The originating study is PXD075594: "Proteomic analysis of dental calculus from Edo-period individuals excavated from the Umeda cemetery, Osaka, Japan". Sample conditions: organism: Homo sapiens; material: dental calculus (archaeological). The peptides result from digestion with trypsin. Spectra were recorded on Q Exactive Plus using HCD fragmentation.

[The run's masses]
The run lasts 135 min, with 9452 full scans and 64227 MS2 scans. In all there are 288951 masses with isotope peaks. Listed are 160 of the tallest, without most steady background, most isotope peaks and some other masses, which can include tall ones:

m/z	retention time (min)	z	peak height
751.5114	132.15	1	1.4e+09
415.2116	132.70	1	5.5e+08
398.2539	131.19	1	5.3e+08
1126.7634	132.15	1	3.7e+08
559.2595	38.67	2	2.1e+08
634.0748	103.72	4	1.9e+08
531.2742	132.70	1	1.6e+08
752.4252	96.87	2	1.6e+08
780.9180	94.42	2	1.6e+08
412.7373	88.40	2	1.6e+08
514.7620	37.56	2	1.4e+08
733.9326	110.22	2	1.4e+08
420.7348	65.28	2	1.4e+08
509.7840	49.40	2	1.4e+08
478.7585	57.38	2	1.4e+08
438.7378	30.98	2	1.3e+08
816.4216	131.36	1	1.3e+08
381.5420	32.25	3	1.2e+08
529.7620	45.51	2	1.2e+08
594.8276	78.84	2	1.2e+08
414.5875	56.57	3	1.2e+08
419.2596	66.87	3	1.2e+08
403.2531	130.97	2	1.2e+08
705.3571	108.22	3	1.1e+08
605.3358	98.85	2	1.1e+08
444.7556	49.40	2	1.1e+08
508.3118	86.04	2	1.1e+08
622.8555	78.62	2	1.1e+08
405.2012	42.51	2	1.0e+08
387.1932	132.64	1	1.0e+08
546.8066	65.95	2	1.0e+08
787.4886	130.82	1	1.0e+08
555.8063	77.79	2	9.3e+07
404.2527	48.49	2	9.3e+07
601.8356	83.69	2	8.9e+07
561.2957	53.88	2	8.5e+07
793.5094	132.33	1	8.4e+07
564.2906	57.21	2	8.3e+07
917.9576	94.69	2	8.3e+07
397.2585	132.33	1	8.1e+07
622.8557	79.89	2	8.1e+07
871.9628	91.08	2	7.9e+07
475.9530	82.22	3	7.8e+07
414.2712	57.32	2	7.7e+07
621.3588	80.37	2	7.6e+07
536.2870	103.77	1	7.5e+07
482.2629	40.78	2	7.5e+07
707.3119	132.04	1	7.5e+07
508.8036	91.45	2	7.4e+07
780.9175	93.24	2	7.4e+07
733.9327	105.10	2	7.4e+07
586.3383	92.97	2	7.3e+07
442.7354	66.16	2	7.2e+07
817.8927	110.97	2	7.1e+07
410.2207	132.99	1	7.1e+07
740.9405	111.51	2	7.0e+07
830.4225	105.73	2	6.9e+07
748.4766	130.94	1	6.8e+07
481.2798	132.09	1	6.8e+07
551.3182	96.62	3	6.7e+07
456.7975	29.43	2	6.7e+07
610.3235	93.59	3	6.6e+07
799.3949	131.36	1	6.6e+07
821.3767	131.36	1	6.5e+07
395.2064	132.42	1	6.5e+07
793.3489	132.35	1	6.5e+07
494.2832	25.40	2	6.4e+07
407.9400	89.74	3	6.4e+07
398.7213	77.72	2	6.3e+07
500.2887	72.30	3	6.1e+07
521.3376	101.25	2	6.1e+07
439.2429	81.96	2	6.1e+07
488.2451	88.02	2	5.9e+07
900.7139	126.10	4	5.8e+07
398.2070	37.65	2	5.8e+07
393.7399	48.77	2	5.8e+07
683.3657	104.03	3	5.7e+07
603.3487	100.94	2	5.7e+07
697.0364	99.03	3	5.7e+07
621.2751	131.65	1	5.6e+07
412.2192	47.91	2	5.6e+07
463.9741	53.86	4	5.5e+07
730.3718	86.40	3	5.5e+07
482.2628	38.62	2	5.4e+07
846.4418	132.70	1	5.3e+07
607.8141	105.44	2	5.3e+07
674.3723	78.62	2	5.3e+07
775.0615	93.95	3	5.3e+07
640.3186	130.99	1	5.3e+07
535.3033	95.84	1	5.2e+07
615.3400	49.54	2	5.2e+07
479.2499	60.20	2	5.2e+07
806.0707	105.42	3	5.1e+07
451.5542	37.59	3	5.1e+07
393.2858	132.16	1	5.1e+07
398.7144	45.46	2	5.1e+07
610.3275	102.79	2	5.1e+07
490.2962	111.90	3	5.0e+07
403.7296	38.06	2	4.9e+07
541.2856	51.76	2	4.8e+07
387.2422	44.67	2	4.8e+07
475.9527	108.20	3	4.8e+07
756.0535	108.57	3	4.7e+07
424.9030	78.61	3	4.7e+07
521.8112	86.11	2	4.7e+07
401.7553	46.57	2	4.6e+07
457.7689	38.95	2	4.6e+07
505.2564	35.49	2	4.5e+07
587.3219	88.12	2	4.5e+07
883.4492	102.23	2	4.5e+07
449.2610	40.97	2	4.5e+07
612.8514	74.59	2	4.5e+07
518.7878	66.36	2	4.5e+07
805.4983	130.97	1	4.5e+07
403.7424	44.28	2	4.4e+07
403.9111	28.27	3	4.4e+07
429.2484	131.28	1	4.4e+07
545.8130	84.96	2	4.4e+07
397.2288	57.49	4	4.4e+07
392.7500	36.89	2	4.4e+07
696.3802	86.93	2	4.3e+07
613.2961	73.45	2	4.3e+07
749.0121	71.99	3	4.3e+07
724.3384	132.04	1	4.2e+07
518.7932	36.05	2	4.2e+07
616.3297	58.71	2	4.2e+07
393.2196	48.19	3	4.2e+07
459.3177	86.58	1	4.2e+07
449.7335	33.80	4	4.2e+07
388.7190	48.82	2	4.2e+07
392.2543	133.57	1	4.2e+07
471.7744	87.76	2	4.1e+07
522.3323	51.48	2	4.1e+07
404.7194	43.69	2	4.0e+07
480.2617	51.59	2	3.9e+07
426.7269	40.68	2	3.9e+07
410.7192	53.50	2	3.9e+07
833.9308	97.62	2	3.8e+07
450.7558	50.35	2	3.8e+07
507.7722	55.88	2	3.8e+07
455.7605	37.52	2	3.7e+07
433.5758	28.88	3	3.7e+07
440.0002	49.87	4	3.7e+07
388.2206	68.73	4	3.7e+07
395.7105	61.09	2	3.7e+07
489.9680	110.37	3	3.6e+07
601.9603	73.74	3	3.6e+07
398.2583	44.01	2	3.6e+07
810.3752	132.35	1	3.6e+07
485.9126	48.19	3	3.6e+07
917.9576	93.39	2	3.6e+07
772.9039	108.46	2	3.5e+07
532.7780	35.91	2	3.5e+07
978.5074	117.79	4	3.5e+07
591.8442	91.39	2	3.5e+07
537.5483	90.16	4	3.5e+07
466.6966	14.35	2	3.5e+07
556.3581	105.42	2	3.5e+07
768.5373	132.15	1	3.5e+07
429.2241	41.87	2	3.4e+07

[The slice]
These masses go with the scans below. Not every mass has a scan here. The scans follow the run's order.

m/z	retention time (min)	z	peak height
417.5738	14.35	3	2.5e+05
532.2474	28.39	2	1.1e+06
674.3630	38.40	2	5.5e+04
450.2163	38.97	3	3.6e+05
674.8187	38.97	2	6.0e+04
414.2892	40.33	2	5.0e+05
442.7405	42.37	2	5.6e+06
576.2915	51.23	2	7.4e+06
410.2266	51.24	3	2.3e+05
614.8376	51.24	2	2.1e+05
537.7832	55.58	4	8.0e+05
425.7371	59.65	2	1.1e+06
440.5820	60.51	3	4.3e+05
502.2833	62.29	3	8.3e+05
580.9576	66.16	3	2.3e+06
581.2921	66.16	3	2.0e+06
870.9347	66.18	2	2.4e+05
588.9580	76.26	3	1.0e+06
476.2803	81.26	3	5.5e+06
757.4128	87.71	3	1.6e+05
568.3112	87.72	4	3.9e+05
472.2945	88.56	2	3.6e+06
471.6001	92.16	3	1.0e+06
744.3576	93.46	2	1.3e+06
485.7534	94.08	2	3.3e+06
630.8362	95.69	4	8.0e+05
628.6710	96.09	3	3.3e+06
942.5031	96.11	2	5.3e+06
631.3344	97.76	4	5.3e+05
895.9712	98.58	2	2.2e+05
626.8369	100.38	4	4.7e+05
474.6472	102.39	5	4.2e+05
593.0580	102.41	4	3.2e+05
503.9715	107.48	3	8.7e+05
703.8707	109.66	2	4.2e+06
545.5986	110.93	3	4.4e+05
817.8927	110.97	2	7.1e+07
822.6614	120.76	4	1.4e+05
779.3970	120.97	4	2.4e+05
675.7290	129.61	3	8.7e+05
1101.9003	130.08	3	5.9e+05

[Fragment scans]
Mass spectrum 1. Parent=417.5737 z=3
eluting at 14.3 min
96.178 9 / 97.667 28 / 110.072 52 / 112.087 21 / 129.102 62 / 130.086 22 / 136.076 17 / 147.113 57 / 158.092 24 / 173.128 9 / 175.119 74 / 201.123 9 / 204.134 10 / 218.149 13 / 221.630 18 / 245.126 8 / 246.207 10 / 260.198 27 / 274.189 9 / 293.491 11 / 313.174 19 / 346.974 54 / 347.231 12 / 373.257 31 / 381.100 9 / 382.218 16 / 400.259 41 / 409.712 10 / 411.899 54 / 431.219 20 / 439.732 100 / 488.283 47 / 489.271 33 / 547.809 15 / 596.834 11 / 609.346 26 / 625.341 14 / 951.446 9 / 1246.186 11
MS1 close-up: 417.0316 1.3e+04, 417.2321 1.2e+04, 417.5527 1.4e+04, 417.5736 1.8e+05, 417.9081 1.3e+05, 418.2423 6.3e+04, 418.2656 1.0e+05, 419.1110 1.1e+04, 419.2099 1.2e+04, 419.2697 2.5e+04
Fragment annotation: {"y1": 175.119, "y2": 274.189, "y3": 373.257, "y4": 488.283, "y5": 625.341, "y5++": 313.174, "y9++": 547.809, "b3++": 221.630, "b6++": 382.218, "b7++": 439.732, "b8++": 489.271, "y1-NH3": 158.092, "b5-NH3": 609.346, "b7-NH3++": 431.219, "p-NH3+++": 411.899, "Imm-H": 110.072, "Imm-R-NH3": 112.087}
Plausible peptides:
1) RERIAHDVVR (secure, 99%)

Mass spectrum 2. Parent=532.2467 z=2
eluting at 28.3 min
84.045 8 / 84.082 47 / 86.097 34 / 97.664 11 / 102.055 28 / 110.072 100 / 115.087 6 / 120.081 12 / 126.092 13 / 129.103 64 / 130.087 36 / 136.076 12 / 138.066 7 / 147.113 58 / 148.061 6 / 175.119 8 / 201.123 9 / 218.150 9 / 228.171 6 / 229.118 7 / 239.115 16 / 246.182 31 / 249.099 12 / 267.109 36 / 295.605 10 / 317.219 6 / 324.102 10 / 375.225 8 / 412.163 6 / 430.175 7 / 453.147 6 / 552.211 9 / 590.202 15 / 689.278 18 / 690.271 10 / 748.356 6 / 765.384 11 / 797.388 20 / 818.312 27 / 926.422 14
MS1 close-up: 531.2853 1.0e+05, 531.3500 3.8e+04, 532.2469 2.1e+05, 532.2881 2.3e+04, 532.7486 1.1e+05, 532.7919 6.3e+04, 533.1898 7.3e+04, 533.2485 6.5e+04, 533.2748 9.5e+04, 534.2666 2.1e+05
Fragment annotation: {"y1": 147.113, "y2": 246.182, "y3": 375.225, "y6": 797.388, "y7": 926.422, "b2": 267.109, "b3": 430.175, "b4": 590.202, "b4++": 295.605, "b5": 689.278, "b6": 818.312, "y1-H2O": 129.103, "y1-NH3": 130.087, "y2-H2O": 228.171, "b2-H2O": 249.099, "b3-H2O": 412.163, "a2": 239.115, "internal VE-CO": 201.123, "internal VE": 229.118, "internal YC(cam)": 324.102, "internal EYC(cam)": 453.147, "internal EYC(cam)V": 552.211, "Imm-E-H2O": 84.045, "Imm-K-NH3": 84.082, "Imm-E": 102.055, "Imm-H": 110.072, "Imm-Y": 136.076}
Plausible peptides:
1) HEYC(cam)VEVK (secure, 99%)

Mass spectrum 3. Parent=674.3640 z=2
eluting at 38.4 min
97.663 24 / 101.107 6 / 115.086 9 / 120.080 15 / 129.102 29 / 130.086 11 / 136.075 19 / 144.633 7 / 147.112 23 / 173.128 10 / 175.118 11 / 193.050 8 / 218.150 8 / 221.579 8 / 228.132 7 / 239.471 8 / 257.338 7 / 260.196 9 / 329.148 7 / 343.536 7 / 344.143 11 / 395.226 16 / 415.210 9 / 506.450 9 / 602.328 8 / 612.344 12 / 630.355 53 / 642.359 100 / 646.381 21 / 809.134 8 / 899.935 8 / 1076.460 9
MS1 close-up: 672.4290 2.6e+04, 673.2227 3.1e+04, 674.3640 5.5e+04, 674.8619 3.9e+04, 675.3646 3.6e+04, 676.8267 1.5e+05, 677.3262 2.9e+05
Fragment annotation: -
Plausible peptides: unidentified

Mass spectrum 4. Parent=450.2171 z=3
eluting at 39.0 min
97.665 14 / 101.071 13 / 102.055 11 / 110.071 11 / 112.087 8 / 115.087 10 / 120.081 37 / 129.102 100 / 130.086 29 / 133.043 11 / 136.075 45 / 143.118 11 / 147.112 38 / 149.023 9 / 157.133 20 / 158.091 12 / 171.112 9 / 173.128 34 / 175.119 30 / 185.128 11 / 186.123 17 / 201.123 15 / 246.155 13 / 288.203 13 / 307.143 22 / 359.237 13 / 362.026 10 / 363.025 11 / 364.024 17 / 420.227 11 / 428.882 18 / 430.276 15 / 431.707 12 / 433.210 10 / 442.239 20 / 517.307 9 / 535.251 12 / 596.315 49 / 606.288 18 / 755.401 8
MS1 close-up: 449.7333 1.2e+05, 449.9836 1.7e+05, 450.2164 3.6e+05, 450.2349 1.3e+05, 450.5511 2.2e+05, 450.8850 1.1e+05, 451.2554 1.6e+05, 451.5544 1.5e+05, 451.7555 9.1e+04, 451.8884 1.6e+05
Fragment annotation: {"y1": 147.112, "y2": 307.143, "y3": 420.227, "y4": 535.251, "y5": 606.288, "b4": 442.239, "b6": 596.315, "y1-H2O": 129.102, "y1-NH3": 130.086, "p-CH4SO+++": 428.882, "Imm-R-NH3": 112.087, "Imm-C(cam)": 133.043}
Plausible peptides:
1) DRLGPGM(ox)ADIC(cam)K (secure, 99%)

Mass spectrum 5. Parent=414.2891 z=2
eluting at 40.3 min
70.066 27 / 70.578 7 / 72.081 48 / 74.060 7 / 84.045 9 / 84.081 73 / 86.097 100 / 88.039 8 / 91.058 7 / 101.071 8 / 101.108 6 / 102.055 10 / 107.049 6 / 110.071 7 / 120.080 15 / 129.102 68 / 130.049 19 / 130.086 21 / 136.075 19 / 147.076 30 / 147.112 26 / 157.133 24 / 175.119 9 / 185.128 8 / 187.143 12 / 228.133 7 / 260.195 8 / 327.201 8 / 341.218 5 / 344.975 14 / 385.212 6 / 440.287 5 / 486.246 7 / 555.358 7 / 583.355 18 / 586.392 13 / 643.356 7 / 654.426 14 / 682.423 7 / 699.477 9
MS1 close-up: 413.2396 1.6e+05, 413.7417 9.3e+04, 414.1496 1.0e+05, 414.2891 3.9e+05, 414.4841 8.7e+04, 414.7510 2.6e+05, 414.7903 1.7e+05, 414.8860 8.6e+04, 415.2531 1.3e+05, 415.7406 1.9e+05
Fragment annotation: {"y1": 147.112, "y2": 260.195, "y5": 586.392, "y6": 699.477, "y1-H2O": 129.102, "y1-NH3": 130.086, "a1": 101.108, "internal LNV": 327.201, "internal LLN": 341.218, "internal LLNV": 440.287, "Imm-V": 72.081, "Imm-K-NH3": 84.081, "Imm-L/I": 86.097}
Plausible peptides:
1) KLLNVLK (outside chance, 35%)
2) KLINVIK (outside chance, 35%)
3) something else (outside chance, 30%)
I/L variants: identical fragment masses.

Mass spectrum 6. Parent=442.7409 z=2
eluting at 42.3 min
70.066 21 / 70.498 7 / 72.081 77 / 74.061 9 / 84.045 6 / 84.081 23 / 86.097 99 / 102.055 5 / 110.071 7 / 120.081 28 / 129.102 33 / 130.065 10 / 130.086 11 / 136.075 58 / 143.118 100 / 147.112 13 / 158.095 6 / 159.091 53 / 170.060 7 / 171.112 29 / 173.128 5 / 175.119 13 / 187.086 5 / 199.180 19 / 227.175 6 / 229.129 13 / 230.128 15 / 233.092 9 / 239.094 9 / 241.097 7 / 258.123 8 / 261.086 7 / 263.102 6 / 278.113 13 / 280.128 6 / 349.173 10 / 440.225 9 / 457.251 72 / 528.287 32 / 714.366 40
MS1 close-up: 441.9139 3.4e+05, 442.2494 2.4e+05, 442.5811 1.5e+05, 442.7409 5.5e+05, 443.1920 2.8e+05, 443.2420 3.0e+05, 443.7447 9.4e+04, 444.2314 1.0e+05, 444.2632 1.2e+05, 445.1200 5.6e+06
Fragment annotation: {"y1": 175.119, "y4": 457.251, "y4++": 229.129, "y5": 528.287, "y6": 714.366, "b2": 171.112, "y4-NH3": 440.225, "y6-NH3++": 349.173, "a2": 143.118, "internal WA-CO": 230.128, "internal WA": 258.123, "Imm-P": 70.066, "Imm-V": 72.081, "Imm-W": 159.091}
Plausible peptides:
1) AVWAPNAR (secure, 98%)

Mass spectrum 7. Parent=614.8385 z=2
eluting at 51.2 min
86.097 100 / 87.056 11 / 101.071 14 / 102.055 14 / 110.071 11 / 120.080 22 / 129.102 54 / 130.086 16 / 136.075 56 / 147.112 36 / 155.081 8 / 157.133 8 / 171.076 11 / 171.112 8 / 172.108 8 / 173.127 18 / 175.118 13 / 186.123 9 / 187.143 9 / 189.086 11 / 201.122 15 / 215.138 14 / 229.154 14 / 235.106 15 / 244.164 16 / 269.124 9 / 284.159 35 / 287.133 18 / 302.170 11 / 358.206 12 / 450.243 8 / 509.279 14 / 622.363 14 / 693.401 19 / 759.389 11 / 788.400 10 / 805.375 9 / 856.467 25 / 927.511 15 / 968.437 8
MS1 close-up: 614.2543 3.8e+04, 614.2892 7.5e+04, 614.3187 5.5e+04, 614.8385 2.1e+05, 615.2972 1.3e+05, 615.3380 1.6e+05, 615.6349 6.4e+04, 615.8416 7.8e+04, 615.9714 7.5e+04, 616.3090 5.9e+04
Fragment annotation: {"y1": 147.112, "y2": 244.164, "y5": 509.279, "y6": 622.363, "y7": 693.401, "y8": 856.467, "y9": 927.511, "b2": 189.086, "b3": 302.170, "y1-H2O": 129.102, "y1-NH3": 130.086, "b2-H2O": 171.076, "b3-H2O": 284.159, "internal TL-CO": 187.143, "internal TL": 215.138, "internal AY": 235.106, "Imm-L/I": 86.097, "Imm-H": 110.071, "Imm-Y": 136.075}
Plausible peptides:
1) STLAYAIAGHPK (secure, 99%)

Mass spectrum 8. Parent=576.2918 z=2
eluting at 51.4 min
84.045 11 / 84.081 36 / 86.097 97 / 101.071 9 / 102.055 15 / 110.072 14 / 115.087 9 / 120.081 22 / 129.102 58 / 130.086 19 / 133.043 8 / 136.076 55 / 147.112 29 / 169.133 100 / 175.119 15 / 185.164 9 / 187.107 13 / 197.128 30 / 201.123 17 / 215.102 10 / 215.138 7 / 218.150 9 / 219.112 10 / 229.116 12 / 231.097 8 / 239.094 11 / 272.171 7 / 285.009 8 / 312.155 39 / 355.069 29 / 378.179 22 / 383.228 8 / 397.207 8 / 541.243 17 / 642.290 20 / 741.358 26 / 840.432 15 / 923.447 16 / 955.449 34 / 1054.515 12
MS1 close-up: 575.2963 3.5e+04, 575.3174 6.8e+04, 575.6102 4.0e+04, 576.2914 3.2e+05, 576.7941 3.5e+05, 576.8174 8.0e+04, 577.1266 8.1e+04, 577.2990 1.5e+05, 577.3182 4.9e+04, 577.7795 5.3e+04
Fragment annotation: {"y1": 147.112, "y2": 218.150, "y3": 378.179, "y4": 541.243, "y5": 642.290, "y6": 741.358, "y7": 840.432, "y8": 955.449, "y9": 1054.515, "b2": 197.128, "b3": 312.155, "y1-H2O": 129.102, "y1-NH3": 130.086, "y2-NH3": 201.123, "a2": 169.133, "internal VD-CO": 187.107, "internal VD": 215.102, "Imm-K-NH3": 84.081, "Imm-C(cam)": 133.043, "Imm-Y": 136.076}
Plausible peptides:
1) PVDVVTYC(cam)AK (secure, 99%)

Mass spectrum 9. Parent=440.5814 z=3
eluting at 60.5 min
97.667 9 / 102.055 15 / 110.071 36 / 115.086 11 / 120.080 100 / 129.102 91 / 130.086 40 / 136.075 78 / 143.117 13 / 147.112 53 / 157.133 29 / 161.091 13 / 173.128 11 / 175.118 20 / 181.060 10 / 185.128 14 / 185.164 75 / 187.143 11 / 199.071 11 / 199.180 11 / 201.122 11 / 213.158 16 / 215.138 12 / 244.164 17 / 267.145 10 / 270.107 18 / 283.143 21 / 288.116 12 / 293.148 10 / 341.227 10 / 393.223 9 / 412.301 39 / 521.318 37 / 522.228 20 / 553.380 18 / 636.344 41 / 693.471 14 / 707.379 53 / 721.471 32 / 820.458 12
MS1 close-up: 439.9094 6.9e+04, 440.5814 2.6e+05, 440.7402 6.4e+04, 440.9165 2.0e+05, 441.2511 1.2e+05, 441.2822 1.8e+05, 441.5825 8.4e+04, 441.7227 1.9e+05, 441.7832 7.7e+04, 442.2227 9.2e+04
Fragment annotation: {"y1": 147.112, "y4": 521.318, "y5": 636.344, "y6": 707.379, "y7": 820.458, "b2": 213.158, "y1-H2O": 129.102, "y1-NH3": 130.086, "a2": 185.164, "internal AI-CO": 157.133, "internal AI": 185.128, "internal ESA-H2O": 270.107, "internal ESA": 288.116, "Imm-E": 102.055, "Imm-F": 120.080}
Plausible peptides:
1) VLESAIAN(deam)ARFK (secure, 99%)

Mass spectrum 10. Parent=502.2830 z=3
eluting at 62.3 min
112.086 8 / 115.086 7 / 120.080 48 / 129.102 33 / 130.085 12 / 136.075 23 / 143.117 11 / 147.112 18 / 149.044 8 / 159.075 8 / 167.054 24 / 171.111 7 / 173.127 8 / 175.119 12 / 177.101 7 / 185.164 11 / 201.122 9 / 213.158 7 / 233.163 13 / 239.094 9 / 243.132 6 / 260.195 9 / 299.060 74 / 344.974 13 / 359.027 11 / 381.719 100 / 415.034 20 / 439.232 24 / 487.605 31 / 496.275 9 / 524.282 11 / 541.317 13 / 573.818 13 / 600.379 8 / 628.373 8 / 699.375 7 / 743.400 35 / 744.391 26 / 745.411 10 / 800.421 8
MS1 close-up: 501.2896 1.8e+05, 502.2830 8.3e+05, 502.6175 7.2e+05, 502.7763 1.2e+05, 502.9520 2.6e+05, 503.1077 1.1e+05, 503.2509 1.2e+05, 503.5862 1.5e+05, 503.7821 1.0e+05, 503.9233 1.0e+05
Fragment annotation: {"y1": 175.119, "y7++": 381.719, "y8++": 439.232, "y10++": 524.282, "y11++": 573.818, "b6": 628.373, "b7": 743.400, "b8": 800.421, "y5-NH3": 541.317, "y7-NH3": 745.411, "a6": 600.379, "p-H2O+++": 496.275, "internal GI-CO": 143.117, "internal GI": 171.111, "Imm-R-NH3": 112.086, "Imm-F": 120.080}
Plausible peptides:
1) TTRVGIN(deam)GFGRIGR (probable, 90%)

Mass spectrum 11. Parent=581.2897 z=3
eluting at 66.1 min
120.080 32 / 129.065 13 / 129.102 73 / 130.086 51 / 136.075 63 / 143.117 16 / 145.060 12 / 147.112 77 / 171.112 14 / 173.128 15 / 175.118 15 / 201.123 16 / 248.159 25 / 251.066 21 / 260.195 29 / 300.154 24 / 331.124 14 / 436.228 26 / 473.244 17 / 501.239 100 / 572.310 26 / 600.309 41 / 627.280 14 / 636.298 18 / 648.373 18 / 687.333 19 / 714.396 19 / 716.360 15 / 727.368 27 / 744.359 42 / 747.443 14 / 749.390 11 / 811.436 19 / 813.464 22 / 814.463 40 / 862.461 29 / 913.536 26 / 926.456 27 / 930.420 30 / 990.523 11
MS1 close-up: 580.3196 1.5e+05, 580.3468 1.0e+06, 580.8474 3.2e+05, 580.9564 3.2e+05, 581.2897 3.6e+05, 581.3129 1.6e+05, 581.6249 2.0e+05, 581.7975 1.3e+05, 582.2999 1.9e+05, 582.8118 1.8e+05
Fragment annotation: {"y1": 147.112, "y2": 260.195, "y5": 648.373, "y6": 811.436, "y7": 926.456, "b5": 501.239, "b6": 600.309, "b7": 687.333, "b8": 744.359, "b10": 930.420, "y1-H2O": 129.102, "y1-NH3": 130.086, "y7-CH4SO": 862.461, "y9-CH4SO": 990.523, "a5": 473.244, "a6": 572.310, "a8": 716.360, "internal GA": 129.065, "internal SG": 145.060, "internal AEV": 300.154, "internal SGAD": 331.124, "Imm-Y": 136.075}
Plausible peptides:
1) SRGAEVSGADYM(ox)QILK as its M+1 isotope (secure, 99%)

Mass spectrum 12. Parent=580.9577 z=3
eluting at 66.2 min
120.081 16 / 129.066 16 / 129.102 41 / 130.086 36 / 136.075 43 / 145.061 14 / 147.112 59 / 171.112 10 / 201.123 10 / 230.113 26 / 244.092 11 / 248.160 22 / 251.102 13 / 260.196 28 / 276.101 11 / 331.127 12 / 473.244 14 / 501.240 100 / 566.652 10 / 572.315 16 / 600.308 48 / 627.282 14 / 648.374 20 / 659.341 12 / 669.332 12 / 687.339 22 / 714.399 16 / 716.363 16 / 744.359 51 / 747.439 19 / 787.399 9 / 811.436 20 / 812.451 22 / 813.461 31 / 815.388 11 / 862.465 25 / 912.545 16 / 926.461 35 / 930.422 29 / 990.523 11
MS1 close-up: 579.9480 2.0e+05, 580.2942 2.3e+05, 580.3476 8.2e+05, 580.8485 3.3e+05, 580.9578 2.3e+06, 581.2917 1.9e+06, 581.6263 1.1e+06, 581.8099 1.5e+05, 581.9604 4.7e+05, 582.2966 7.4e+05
Fragment annotation: {"y1": 147.112, "y2": 260.196, "y5": 648.374, "y6": 811.436, "y7": 926.461, "b5": 501.240, "b6": 600.308, "b7": 687.339, "b8": 744.359, "b10": 930.422, "y1-H2O": 129.102, "y1-NH3": 130.086, "y6-CH4SO": 747.439, "y7-CH4SO": 862.465, "y9-CH4SO": 990.523, "b7-H2O": 669.332, "a5": 473.244, "a6": 572.315, "a7": 659.341, "a8": 716.363, "internal GA": 129.066, "internal SG": 145.061, "internal GAD": 244.092, "internal M(ox)Q": 276.101, "internal SGAD": 331.127, "Imm-Y": 136.075}
Plausible peptides:
1) SRGAEVSGADYM(ox)QILK (secure, 99%)

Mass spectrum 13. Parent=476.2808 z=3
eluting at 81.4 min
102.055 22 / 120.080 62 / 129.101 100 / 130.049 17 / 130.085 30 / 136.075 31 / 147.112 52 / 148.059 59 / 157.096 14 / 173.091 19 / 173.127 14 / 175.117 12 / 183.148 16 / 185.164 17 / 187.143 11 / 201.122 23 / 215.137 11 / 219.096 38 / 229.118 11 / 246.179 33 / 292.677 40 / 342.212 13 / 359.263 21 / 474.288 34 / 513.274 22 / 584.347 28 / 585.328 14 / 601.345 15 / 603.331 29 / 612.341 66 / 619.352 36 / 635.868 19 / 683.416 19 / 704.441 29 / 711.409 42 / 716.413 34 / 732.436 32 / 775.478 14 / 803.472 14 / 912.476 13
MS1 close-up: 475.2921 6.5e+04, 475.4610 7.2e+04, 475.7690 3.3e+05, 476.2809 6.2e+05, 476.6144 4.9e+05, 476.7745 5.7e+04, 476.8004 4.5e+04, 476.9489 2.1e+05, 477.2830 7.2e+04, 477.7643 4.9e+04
Fragment annotation: {"y1": 147.112, "y2": 246.179, "y3": 359.263, "y4": 474.288, "y5": 603.331, "y6": 716.413, "y11++": 635.868, "b2": 157.096, "b5": 513.274, "b6": 612.341, "b7": 711.409, "y1-NH3": 130.085, "a2": 129.101, "a6": 584.347, "a7": 683.416, "internal EV-CO": 201.122, "internal EV": 229.118, "Imm-E": 102.055}
Plausible peptides:
1) GVAREVVLQ(deam)DIVK (secure, 99%)

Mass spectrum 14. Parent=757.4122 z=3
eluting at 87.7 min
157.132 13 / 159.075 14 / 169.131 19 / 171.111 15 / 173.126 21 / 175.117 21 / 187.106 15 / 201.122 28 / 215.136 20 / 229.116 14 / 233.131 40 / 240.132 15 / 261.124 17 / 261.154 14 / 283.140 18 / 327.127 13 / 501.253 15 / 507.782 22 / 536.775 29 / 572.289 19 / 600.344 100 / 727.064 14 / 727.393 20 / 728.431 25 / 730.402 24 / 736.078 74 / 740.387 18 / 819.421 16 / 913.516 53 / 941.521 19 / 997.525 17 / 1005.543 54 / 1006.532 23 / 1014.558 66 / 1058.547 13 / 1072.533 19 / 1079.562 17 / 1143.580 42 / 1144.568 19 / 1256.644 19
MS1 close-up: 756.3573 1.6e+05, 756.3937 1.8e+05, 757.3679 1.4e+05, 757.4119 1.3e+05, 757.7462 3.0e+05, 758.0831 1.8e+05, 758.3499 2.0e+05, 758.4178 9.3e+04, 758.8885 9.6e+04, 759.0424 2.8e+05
Fragment annotation: {"y1": 175.117, "y5": 600.344, "y6": 728.431, "y8": 913.516, "y9": 1014.558, "y9++": 507.782, "y19++": 1005.543, "b2": 261.124, "b9++": 501.253, "b10": 1072.533, "b10++": 536.775, "b11": 1143.580, "b11++": 572.289, "b12": 1256.644, "y9-NH3": 997.525, "a2": 233.131, "p-CH4SO+++": 736.078, "internal TG": 159.075, "internal AV": 171.111, "internal VT-CO": 173.126, "internal VT": 201.122, "internal IT": 215.136, "internal DL": 229.116}
Plausible peptides:
1) M(ox)IEGAVRDLAAITGQKPQVTR (probable, 90%)

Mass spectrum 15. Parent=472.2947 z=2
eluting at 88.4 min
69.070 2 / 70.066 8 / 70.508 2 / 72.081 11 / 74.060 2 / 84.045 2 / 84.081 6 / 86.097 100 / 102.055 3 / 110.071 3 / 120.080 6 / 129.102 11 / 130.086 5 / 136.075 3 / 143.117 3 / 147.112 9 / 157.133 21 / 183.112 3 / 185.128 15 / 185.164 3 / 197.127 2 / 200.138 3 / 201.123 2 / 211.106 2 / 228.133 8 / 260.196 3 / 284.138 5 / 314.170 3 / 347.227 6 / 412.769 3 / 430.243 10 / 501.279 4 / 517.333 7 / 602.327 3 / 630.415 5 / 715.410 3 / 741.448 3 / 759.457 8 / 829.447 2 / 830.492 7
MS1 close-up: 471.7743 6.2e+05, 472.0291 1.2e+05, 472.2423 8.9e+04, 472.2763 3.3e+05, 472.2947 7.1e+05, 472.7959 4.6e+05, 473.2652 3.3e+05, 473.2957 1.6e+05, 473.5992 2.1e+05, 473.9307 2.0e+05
Fragment annotation: {"y1": 147.112, "y2": 260.196, "y3": 347.227, "y5": 517.333, "y6": 630.415, "y7": 759.457, "y8": 830.492, "b2": 185.128, "b3": 314.170, "y1-H2O": 129.102, "y1-NH3": 130.086, "y7-H2O": 741.448, "a2": 157.133, "internal LS-H2O": 183.112, "internal LS": 201.123, "Imm-E-H2O": 84.045, "Imm-K-NH3": 84.081, "Imm-L/I": 86.097, "Imm-E": 102.055}
Plausible peptides:
1) LAELGLSLK (secure, 99%)

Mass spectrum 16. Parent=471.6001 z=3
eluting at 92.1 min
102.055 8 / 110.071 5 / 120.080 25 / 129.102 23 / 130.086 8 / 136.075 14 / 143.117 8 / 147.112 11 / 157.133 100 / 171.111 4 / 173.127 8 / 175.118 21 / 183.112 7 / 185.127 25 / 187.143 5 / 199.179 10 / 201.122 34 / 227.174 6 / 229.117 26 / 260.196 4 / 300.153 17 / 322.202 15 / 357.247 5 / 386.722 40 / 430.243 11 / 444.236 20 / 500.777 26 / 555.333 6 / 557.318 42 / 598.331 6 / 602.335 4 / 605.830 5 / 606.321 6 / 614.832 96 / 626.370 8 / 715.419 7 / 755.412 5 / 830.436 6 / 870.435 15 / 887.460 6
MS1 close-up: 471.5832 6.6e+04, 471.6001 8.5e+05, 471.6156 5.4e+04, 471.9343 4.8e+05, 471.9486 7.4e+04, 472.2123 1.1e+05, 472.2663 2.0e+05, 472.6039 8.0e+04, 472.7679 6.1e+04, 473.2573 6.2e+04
Fragment annotation: {"y1": 175.118, "y6++": 322.202, "y7++": 386.722, "y8": 887.460, "y8++": 444.236, "y9++": 500.777, "y10++": 557.318, "y11++": 614.832, "b2": 185.127, "b3": 300.153, "y5-NH3": 555.333, "y6-NH3": 626.370, "y7-NH3": 755.412, "y8-NH3": 870.435, "y11-H2O++": 605.830, "y11-NH3++": 606.321, "a2": 157.133, "internal LI-CO": 199.179, "internal ID-CO": 201.122, "internal LI": 227.174, "internal ID": 229.117, "Imm-E": 102.055}
Plausible peptides:
1) AIDLIDEAGARLR (secure, 99%)

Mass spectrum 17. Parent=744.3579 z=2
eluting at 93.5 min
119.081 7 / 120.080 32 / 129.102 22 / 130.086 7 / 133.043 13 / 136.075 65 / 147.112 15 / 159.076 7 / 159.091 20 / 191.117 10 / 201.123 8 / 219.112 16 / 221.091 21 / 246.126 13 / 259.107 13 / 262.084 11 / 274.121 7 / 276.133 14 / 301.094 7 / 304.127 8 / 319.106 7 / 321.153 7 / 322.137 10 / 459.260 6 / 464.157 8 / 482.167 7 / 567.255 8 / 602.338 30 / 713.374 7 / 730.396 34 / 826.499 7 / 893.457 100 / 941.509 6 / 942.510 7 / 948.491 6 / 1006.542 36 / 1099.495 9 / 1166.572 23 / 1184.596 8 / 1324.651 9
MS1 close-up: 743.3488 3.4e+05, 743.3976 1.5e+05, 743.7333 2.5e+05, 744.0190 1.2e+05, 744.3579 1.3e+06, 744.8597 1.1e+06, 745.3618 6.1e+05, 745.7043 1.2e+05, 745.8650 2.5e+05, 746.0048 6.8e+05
Fragment annotation: {"y2": 276.133, "y5": 602.338, "y6": 730.396, "y7": 893.457, "y8": 1006.542, "y9": 1166.572, "y11": 1324.651, "b2": 221.091, "b3": 322.137, "b4": 482.167, "b9": 1099.495, "y6-NH3": 713.374, "b3-H2O": 304.127, "b4-H2O": 464.157, "internal GT": 159.076, "internal C(cam)I-CO": 246.126, "internal TC(cam)": 262.084, "internal C(cam)I": 274.121, "internal GTC(cam)-H2O": 301.094, "internal GTC(cam)": 319.106, "Imm-C(cam)": 133.043, "Imm-Y": 136.075, "Imm-W": 159.091}
Plausible peptides:
1) YGTC(cam)IYQGRLWA (secure, 99%)

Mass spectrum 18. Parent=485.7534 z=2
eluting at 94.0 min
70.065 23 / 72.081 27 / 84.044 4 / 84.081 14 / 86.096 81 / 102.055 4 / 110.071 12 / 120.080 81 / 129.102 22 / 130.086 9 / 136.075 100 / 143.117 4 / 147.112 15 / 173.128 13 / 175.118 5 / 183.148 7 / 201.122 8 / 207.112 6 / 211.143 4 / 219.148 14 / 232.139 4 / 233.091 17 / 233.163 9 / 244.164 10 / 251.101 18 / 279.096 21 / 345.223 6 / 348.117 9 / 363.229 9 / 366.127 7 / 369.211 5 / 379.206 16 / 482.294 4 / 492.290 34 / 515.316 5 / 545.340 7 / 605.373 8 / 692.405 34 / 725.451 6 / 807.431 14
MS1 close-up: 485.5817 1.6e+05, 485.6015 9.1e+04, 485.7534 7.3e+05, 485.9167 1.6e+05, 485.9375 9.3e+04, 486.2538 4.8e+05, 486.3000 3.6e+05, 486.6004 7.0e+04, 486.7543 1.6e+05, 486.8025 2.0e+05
Fragment annotation: {"y3": 379.206, "y4": 492.290, "y5": 605.373, "y6": 692.405, "y7": 807.431, "b2": 279.096, "b3": 366.127, "b3-H2O": 348.117, "a2": 251.101, "internal SI-CO": 173.128, "internal SI": 201.122, "Imm-L/I": 86.096, "Imm-F": 120.080, "Imm-Y": 136.075}
Plausible peptides:
1) YDSILGRF (secure, 99%)

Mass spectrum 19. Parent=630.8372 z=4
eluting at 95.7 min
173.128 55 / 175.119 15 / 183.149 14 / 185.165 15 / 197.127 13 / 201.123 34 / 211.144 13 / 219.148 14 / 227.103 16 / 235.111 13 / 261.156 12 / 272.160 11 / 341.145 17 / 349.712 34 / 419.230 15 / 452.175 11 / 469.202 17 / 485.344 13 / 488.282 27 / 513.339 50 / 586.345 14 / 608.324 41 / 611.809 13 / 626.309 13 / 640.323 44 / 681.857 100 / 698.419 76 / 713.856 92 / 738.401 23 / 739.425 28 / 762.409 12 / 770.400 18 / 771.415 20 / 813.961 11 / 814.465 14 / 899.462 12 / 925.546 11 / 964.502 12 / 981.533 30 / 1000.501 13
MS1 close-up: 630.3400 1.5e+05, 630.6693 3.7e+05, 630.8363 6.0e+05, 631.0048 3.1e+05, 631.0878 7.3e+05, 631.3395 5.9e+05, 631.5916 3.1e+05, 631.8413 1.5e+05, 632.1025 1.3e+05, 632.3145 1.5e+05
Fragment annotation: {"y1": 175.119, "y11++": 611.809, "y12++": 640.323, "y13++": 713.856, "y14++": 770.400, "b5": 513.339, "b9": 981.533, "y5-CH4SO": 586.345, "y12-CH4SO++": 608.324, "y13-CH4SO++": 681.857, "y14-CH4SO++": 738.401, "b9-NH3": 964.502, "a5": 485.344, "internal ITG": 272.160, "internal PEN": 341.145, "internal PENQ": 469.202}
Plausible peptides:
1) KITGLPENQIFGSGTVLDTARM(ox)R (probable, 90%)

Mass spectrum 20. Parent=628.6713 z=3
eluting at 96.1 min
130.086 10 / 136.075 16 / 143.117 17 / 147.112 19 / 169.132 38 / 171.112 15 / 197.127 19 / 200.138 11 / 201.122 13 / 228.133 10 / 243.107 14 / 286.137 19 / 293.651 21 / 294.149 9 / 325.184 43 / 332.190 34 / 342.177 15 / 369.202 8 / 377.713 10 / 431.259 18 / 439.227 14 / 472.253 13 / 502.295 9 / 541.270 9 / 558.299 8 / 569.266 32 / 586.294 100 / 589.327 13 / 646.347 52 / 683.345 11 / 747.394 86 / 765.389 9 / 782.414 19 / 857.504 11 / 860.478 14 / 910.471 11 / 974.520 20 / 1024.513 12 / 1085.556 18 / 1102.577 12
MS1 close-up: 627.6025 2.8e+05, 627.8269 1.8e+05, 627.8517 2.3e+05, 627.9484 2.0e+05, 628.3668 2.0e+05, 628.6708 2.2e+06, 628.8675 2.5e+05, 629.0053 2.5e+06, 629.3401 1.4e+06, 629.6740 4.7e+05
Fragment annotation: {"y1": 147.112, "y3": 332.190, "y4": 431.259, "y5": 502.295, "y6": 589.327, "y7": 646.347, "y8": 747.394, "y9": 860.478, "y10": 974.520, "y11": 1102.577, "b2": 197.127, "b3": 325.184, "b4": 472.253, "b5": 586.294, "b6": 683.345, "b7": 782.414, "b8": 910.471, "b9": 1024.513, "y1-NH3": 130.086, "y11-NH3": 1085.556, "b5-NH3": 569.266, "b7-NH3": 765.389, "a2": 169.132, "a5": 558.299, "internal AV-CO": 143.117, "internal AV": 171.112, "internal VQ-CO": 200.138, "internal VQ": 228.133, "internal QN": 243.107, "internal VQN": 342.177, "internal NPVQ": 439.227}
Plausible peptides:
1) PVQFNPVQNLTGSAVGQK (secure, 99%)

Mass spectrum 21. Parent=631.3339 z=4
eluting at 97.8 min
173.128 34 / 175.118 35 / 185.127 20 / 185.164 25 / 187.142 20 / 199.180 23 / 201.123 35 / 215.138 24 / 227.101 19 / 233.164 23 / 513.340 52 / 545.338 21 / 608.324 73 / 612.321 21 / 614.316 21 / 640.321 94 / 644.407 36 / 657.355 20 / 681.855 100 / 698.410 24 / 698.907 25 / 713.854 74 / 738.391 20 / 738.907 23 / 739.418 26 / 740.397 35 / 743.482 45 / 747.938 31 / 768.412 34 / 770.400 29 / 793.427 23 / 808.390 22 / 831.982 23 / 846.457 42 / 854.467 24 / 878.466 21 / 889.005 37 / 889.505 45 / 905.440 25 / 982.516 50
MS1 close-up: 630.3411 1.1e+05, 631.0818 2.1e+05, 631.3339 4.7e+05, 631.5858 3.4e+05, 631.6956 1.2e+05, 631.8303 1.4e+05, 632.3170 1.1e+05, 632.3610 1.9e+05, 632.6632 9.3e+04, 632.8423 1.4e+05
Fragment annotation: {"y1": 175.118, "y7": 878.466, "y12++": 640.321, "y13++": 713.854, "y14++": 770.400, "b5": 513.340, "b8": 854.467, "b9": 982.516, "y12-CH4SO++": 608.324, "y13-CH4SO++": 681.855}
Plausible peptides:
1) KITGLPEN(deam)QIFGSGTVLDTARM(ox)R as its M+1 isotope (favoured, 70%)
2) something else (outside chance, 30%)

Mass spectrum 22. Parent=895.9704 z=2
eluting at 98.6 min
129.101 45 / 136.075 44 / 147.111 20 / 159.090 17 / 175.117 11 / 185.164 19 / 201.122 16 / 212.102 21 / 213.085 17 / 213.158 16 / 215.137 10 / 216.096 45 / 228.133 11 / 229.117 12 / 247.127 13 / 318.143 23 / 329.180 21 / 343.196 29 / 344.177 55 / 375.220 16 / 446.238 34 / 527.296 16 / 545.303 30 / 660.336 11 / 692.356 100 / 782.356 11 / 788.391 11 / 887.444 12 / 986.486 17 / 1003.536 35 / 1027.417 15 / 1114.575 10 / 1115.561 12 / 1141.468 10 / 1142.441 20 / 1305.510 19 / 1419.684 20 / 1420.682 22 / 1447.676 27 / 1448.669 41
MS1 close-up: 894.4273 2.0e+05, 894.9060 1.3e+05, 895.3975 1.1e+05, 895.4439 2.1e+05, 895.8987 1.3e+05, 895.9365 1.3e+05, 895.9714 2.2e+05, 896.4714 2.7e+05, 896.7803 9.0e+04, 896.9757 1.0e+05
Fragment annotation: {"y2": 247.127, "y3": 375.220, "y6": 692.356, "y9": 1003.536, "b2": 216.096, "b3": 329.180, "b6": 660.336, "b7": 788.391, "b9": 986.486, "y2-H2O": 229.117, "y10-NH3": 1114.575, "p-NH3++": 887.444, "internal PGY": 318.143, "internal PGYK": 446.238, "internal PGYKV": 545.303, "Imm-Y": 136.075}
Plausible peptides:
1) TNLAM(ox)LQPTIPGYKVE (secure, 99%)

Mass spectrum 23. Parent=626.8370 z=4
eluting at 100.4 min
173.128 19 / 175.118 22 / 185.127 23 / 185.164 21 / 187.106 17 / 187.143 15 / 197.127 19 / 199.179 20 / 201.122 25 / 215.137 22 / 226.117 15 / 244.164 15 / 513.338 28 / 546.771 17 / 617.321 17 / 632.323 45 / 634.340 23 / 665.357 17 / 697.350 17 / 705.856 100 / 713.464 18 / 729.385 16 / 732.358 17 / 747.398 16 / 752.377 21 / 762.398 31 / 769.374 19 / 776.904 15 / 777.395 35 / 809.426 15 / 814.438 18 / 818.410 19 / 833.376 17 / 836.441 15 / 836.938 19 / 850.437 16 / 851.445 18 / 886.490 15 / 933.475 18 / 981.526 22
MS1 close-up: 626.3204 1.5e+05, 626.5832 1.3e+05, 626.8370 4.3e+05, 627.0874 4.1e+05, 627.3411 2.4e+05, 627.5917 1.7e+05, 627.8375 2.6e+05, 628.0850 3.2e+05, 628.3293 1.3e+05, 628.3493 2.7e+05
Compared with scan 19, this peptide measures about 16.00 Da lighter. The peaks in common include that scan's b5, b9 and y1. Shifted by that mass, divided by the ion's charge: scan 19's y12++ to 632.323, y13++ to 705.856, y14++ to 762.398.
Fragment annotation: {"y1": 175.118, "y5": 634.340, "y12++": 632.323, "y13++": 705.856, "y14++": 762.398, "b5": 513.338, "b9": 981.526, "y13-NH3++": 697.350, "b8-NH3": 836.441}
Plausible peptides:
1) KITGLPENQIFGSGTVLDTARMR (probable, 90%)

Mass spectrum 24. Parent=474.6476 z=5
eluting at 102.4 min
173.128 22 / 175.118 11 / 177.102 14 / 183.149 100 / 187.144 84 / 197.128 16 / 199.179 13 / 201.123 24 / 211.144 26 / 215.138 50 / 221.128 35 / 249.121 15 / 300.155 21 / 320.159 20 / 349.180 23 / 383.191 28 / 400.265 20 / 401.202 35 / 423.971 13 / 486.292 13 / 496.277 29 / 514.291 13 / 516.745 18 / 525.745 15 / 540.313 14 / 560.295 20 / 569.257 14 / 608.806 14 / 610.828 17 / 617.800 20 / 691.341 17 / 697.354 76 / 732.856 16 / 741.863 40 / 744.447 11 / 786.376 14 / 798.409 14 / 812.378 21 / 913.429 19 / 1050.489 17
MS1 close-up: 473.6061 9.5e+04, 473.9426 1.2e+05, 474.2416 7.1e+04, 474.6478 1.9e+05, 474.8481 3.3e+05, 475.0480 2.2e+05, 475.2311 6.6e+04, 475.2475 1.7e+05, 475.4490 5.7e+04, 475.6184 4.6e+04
Fragment annotation: {"y3": 400.265, "y4": 560.295, "y5": 697.354, "y5++": 349.180, "y6": 812.378, "y7": 913.429, "y8": 1050.489, "y8++": 525.745, "y11++": 691.341, "y12++": 741.863, "y13++": 798.409, "b2": 215.138, "b4": 401.202, "y8-H2O++": 516.745, "y10-H2O++": 608.806, "y12-H2O++": 732.856, "b2-H2O": 197.128, "b4-H2O": 383.191, "b5-H2O": 496.277, "a2": 187.144, "internal PI-CO": 183.149, "internal PI": 211.144, "internal TF-CO": 221.128, "internal TF": 249.121, "internal IAD": 300.155, "internal TFA": 320.159}
Plausible peptides:
1) TIADLYPITFALHTDHC(cam)PRK (secure, 99%)

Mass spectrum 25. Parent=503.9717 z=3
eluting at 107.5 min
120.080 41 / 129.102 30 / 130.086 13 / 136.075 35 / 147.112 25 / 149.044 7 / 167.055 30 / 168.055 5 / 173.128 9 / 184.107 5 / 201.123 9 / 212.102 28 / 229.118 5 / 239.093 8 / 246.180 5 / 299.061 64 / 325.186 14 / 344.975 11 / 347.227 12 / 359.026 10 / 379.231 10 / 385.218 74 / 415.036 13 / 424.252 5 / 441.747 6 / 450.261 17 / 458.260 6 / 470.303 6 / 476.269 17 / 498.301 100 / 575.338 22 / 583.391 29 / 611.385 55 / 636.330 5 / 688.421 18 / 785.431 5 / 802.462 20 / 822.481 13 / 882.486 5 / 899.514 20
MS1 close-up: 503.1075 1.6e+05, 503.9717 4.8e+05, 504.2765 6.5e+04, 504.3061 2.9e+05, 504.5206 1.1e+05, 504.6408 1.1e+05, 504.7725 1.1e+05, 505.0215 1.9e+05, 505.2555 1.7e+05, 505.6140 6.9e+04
Fragment annotation: {"y1": 147.112, "y2": 246.180, "y3": 347.227, "y4": 476.269, "y5": 575.338, "y6": 688.421, "y7": 802.462, "y8": 899.514, "y8++": 450.261, "b3": 385.218, "b4": 498.301, "b5": 611.385, "b7": 822.481, "y1-H2O": 129.102, "y1-NH3": 130.086, "y4-H2O": 458.260, "y7-NH3": 785.431, "y8-NH3": 882.486, "y8-NH3++": 441.747, "b3-H2O++": 184.107, "a4": 470.303, "a5": 583.391, "internal TV-CO": 173.128, "internal TV": 201.123, "internal PN": 212.102, "internal LD": 229.118, "internal IPN": 325.186, "internal PNLV": 424.252}
Plausible peptides:
1) RLDLIPNLVETVK (secure, 99%)

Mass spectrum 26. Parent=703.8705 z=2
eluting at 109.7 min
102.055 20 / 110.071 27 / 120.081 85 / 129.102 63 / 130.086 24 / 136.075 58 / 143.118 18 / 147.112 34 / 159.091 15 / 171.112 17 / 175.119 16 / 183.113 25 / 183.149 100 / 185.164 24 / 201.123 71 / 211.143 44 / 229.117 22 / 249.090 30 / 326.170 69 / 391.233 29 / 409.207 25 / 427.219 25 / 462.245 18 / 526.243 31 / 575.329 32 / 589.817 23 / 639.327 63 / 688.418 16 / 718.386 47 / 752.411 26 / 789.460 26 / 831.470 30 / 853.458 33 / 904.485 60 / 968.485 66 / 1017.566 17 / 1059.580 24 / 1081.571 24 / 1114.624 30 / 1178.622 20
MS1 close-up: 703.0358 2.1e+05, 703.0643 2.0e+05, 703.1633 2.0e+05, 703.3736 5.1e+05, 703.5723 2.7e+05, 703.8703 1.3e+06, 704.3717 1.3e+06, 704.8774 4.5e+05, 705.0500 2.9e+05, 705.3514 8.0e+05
Fragment annotation: {"y1": 147.112, "y3": 391.233, "y7": 718.386, "y8": 831.470, "y10": 1059.580, "b2": 249.090, "y1-H2O": 129.102, "y1-NH3": 130.086, "Imm-F": 120.081}
Plausible peptides:
1) M(ox)TVDLLGGVNPFK (secure, 99%)

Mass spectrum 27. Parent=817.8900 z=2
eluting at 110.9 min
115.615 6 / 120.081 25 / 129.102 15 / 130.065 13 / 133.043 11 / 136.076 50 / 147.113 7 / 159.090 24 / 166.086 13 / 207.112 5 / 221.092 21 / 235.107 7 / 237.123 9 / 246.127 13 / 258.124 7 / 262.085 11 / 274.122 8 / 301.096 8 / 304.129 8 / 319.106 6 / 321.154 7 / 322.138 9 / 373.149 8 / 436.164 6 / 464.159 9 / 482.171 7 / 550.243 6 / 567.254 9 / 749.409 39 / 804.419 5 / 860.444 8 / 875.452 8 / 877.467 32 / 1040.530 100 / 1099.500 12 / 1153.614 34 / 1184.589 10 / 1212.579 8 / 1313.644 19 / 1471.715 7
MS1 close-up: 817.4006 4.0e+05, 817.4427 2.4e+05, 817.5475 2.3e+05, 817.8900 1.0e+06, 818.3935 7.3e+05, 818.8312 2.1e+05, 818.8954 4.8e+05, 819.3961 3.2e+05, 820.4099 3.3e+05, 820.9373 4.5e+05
Against scan 17, the neutral mass is about 147.06 Da heavier. The peaks in common include scan 17's b2, b3, b4 and b9. Shifted by that mass: that scan's y5 to 749.409 (y6 here), y6 to 877.467 (y7 here), y7 to 1040.530 (y8 here), y8 to 1153.614 (y9 here), y9 to 1313.644 (y10 here).
Fragment annotation: {"y1": 166.086, "y2": 237.123, "y6": 749.409, "y7": 877.467, "y8": 1040.530, "y9": 1153.614, "y10": 1313.644, "y12": 1471.715, "b2": 221.092, "b3": 322.138, "b4": 482.171, "b9": 1099.500, "b10": 1212.579, "y7-NH3": 860.444, "b3-H2O": 304.129, "b4-H2O": 464.159, "a10": 1184.589, "internal C(cam)I-CO": 246.127, "internal WA": 258.124, "internal TC(cam)": 262.085, "internal C(cam)I": 274.122, "internal GTC(cam)-H2O": 301.096, "internal GTC(cam)": 319.106, "Imm-F": 120.081, "Imm-C(cam)": 133.043, "Imm-Y": 136.076, "Imm-W": 159.090}
Plausible peptides:
1) YGTC(cam)IYQGRLWAF (secure, 99%)

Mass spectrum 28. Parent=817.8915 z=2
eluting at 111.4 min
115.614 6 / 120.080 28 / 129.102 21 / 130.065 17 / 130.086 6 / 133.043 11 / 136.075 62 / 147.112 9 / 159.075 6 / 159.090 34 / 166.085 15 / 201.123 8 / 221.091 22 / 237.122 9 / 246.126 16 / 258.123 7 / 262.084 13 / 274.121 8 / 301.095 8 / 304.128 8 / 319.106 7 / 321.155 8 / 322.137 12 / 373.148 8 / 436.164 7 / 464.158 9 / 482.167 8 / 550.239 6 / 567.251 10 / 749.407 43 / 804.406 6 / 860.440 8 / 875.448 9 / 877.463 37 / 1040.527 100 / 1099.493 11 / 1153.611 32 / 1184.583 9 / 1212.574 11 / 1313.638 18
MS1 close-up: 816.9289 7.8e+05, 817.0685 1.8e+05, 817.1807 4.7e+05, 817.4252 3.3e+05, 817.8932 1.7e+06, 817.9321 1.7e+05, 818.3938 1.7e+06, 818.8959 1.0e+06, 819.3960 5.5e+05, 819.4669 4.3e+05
Same precursor as scan 27. The peaks in common include that scan's b10, y1, y2, y6, y7, y8, y9 and y10.
Fragment annotation: {"y1": 166.085, "y2": 237.122, "y6": 749.407, "y7": 877.463, "y8": 1040.527, "y9": 1153.611, "y10": 1313.638, "b2": 221.091, "b3": 322.137, "b4": 482.167, "b9": 1099.493, "b10": 1212.574, "y7-NH3": 860.440, "b3-H2O": 304.128, "b4-H2O": 464.158, "a10": 1184.583, "internal GT": 159.075, "internal C(cam)I-CO": 246.126, "internal WA": 258.123, "internal TC(cam)": 262.084, "internal C(cam)I": 274.121, "internal GTC(cam)-H2O": 301.095, "internal GTC(cam)": 319.106, "Imm-F": 120.080, "Imm-C(cam)": 133.043, "Imm-Y": 136.075, "Imm-W": 159.090}
Plausible peptides:
1) YGTC(cam)IYQGRLWAF (secure, 99%)

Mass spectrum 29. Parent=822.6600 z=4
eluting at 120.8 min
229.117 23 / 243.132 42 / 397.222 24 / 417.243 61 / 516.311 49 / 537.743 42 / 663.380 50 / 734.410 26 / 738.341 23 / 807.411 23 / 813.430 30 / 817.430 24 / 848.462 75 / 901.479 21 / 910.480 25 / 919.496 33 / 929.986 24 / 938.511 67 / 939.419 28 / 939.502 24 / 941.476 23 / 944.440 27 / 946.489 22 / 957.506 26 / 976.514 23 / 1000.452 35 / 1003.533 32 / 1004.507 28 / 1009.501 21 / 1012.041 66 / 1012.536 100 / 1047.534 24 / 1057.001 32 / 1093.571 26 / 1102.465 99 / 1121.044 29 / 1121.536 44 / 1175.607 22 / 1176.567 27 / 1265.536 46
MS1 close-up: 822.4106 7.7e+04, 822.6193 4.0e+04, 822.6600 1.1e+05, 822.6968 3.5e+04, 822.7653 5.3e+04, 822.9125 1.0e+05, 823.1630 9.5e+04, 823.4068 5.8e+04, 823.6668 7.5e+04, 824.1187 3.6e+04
Fragment annotation: {"y4": 417.243, "y5": 516.311, "y6": 663.380, "y7": 734.410, "y8": 848.462, "y9": 919.496, "y10": 1047.534, "y11": 1175.607, "y17++": 938.511, "y18++": 1012.041, "y19++": 1093.571, "b2": 243.132, "b7": 738.341, "b9": 939.419, "b10": 1102.465, "b11": 1265.536, "b17++": 1000.452, "b18++": 1057.001, "b19++": 1121.044, "y16-NH3++": 901.479, "y17-NH3++": 929.986, "y18-NH3++": 1003.533, "b20-NH3++": 1176.567, "y18++ 13C": 1012.536, "b19++ 13C": 1121.536}
Plausible peptides:
1) IETADHASNYYFGFNRLIQQANAFVGNVK (secure, 99%)

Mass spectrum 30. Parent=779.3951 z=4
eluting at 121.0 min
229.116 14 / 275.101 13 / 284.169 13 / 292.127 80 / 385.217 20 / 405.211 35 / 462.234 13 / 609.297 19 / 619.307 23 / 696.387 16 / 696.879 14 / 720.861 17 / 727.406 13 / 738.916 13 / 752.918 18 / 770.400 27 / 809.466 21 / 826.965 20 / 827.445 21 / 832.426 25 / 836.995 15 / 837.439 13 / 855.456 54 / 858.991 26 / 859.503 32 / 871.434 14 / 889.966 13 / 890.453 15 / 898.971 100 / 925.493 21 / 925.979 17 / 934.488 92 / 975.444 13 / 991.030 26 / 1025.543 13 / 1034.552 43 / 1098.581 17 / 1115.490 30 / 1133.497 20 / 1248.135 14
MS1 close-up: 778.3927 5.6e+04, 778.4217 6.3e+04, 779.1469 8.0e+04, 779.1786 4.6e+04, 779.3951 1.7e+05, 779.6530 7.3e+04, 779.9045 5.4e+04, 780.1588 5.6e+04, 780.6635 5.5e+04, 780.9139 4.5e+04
Fragment annotation: {"y2": 284.169, "y3": 385.217, "y7": 727.406, "y13++": 720.861, "y14++": 770.400, "y16++": 855.456, "y17++": 898.971, "y18++": 934.488, "y19++": 991.030, "y20++": 1034.552, "y22++": 1098.581, "y25++": 1248.135, "y25+++": 832.426, "b2": 292.127, "b3": 405.211, "b5": 619.307, "b9": 975.444, "b11": 1133.497, "y17-H2O++": 889.966, "y17-NH3++": 890.453, "y18-H2O++": 925.493, "y18-NH3++": 925.979, "y20-H2O++": 1025.543, "b2-NH3": 275.101, "b11-H2O": 1115.490, "internal VE": 229.116}
Plausible peptides:
1) YQLVDPDSGASLASGLVERIGEETGAITHK as its M+1 isotope (probable, 90%)

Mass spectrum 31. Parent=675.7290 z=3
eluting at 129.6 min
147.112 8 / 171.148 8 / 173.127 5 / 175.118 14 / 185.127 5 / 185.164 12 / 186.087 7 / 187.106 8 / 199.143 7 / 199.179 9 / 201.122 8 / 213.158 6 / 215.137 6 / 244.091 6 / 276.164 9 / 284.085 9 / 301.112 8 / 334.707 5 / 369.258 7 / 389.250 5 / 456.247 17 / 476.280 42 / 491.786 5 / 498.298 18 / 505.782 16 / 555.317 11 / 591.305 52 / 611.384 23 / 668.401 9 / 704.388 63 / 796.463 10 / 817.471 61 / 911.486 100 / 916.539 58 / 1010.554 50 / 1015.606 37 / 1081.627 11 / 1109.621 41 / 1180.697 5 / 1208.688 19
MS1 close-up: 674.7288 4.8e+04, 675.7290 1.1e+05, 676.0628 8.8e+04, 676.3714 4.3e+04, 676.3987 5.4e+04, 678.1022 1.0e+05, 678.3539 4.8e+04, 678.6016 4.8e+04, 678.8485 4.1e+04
Fragment annotation: {"y1": 175.118, "y2": 276.164, "y3": 389.250, "y4": 476.280, "y5": 591.305, "y6": 704.388, "y7": 817.471, "y8": 916.539, "y9": 1015.606, "b3": 369.258, "b4": 498.298, "b5": 611.384, "b6": 668.401, "b6++": 334.707, "b7": 796.463, "b8": 911.486, "b8++": 456.247, "b9": 1010.554, "b9++": 505.782, "b10": 1109.621, "b10++": 555.317, "b11": 1208.688, "a10": 1081.627, "a11": 1180.697, "internal VV-CO": 171.148, "internal SI-CO": 173.127, "internal LV-CO": 185.164, "internal GQ": 186.087, "internal VV": 199.143, "internal SI": 201.122, "internal LV": 213.158, "internal IT": 215.137, "internal QD": 244.091, "internal GQD": 301.112}
Plausible peptides:
1) RLVELGQDVVVLLDSITR (secure, 99%)

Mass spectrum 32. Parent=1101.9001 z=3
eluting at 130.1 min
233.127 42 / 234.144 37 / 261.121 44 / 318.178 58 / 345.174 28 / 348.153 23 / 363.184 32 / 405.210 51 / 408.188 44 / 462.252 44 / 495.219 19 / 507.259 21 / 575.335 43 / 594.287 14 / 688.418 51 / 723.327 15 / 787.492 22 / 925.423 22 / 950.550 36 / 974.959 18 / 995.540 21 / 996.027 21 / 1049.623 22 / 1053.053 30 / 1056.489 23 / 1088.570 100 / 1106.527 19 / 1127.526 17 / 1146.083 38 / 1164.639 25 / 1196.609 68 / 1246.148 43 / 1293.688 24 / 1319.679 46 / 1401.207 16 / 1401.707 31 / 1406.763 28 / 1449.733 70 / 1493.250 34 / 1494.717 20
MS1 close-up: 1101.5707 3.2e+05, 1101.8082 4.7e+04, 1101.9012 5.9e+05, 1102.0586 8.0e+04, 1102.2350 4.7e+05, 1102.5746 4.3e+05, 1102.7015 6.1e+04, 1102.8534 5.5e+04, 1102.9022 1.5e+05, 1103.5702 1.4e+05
Fragment annotation: {"y2": 234.144, "y3": 363.184, "y4": 462.252, "y5": 575.335, "y6": 688.418, "y7": 787.492, "y8": 950.550, "b3": 318.178, "b4": 405.210, "b10": 1127.526, "y3-H2O": 345.174, "internal SPY": 348.153, "internal PYF": 408.188, "internal SPYF": 495.219, "internal PYFV": 507.259, "internal PYFVTD": 723.327}
Plausible peptides:
1) GFISPYFVTDPDRQEAVLEDAYVLLVESK as its M+3 isotope (probable, 90%)

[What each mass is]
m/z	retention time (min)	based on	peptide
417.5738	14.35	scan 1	RERIAHDVVR
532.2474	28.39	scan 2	HEYC(cam)VEVK
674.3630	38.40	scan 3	no label
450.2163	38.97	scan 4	DRLGPGM(ox)ADIC(cam)K
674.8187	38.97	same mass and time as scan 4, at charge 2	DRLGPGM(ox)ADIC(cam)K
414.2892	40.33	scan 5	KLLNVLK (only a guess)
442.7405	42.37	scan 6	AVWAPNAR
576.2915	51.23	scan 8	PVDVVTYC(cam)AK
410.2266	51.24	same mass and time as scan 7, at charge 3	STLAYAIAGHPK
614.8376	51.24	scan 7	STLAYAIAGHPK
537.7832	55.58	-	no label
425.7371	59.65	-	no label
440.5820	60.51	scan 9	VLESAIAN(deam)ARFK
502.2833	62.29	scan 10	TTRVGIN(deam)GFGRIGR
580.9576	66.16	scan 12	SRGAEVSGADYM(ox)QILK
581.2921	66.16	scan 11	SRGAEVSGADYM(ox)QILK as its M+1 isotope
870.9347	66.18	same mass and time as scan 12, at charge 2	SRGAEVSGADYM(ox)QILK
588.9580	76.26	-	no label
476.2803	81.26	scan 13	GVAREVVLQ(deam)DIVK
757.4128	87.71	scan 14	M(ox)IEGAVRDLAAITGQKPQVTR
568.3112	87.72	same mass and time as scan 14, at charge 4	M(ox)IEGAVRDLAAITGQKPQVTR
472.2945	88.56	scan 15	LAELGLSLK
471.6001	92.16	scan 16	AIDLIDEAGARLR
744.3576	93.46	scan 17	YGTC(cam)IYQGRLWA
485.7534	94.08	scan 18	YDSILGRF
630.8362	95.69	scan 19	KITGLPENQIFGSGTVLDTARM(ox)R
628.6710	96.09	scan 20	PVQFNPVQNLTGSAVGQK
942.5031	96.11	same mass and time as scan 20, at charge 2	PVQFNPVQNLTGSAVGQK
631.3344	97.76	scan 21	KITGLPEN(deam)QIFGSGTVLDTARM(ox)R as its M+1 isotope (uncertain)
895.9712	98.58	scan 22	TNLAM(ox)LQPTIPGYKVE
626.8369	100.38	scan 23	KITGLPENQIFGSGTVLDTARMR
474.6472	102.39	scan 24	TIADLYPITFALHTDHC(cam)PRK
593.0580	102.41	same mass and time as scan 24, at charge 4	TIADLYPITFALHTDHC(cam)PRK
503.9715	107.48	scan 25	RLDLIPNLVETVK
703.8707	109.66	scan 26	M(ox)TVDLLGGVNPFK
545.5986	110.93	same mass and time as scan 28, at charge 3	YGTC(cam)IYQGRLWAF
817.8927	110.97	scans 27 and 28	YGTC(cam)IYQGRLWAF
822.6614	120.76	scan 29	IETADHASNYYFGFNRLIQQANAFVGNVK
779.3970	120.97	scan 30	YQLVDPDSGASLASGLVERIGEETGAITHK as its M+1 isotope
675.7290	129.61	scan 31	RLVELGQDVVVLLDSITR
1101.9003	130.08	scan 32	GFISPYFVTDPDRQEAVLEDAYVLLVESK as its M+3 isotope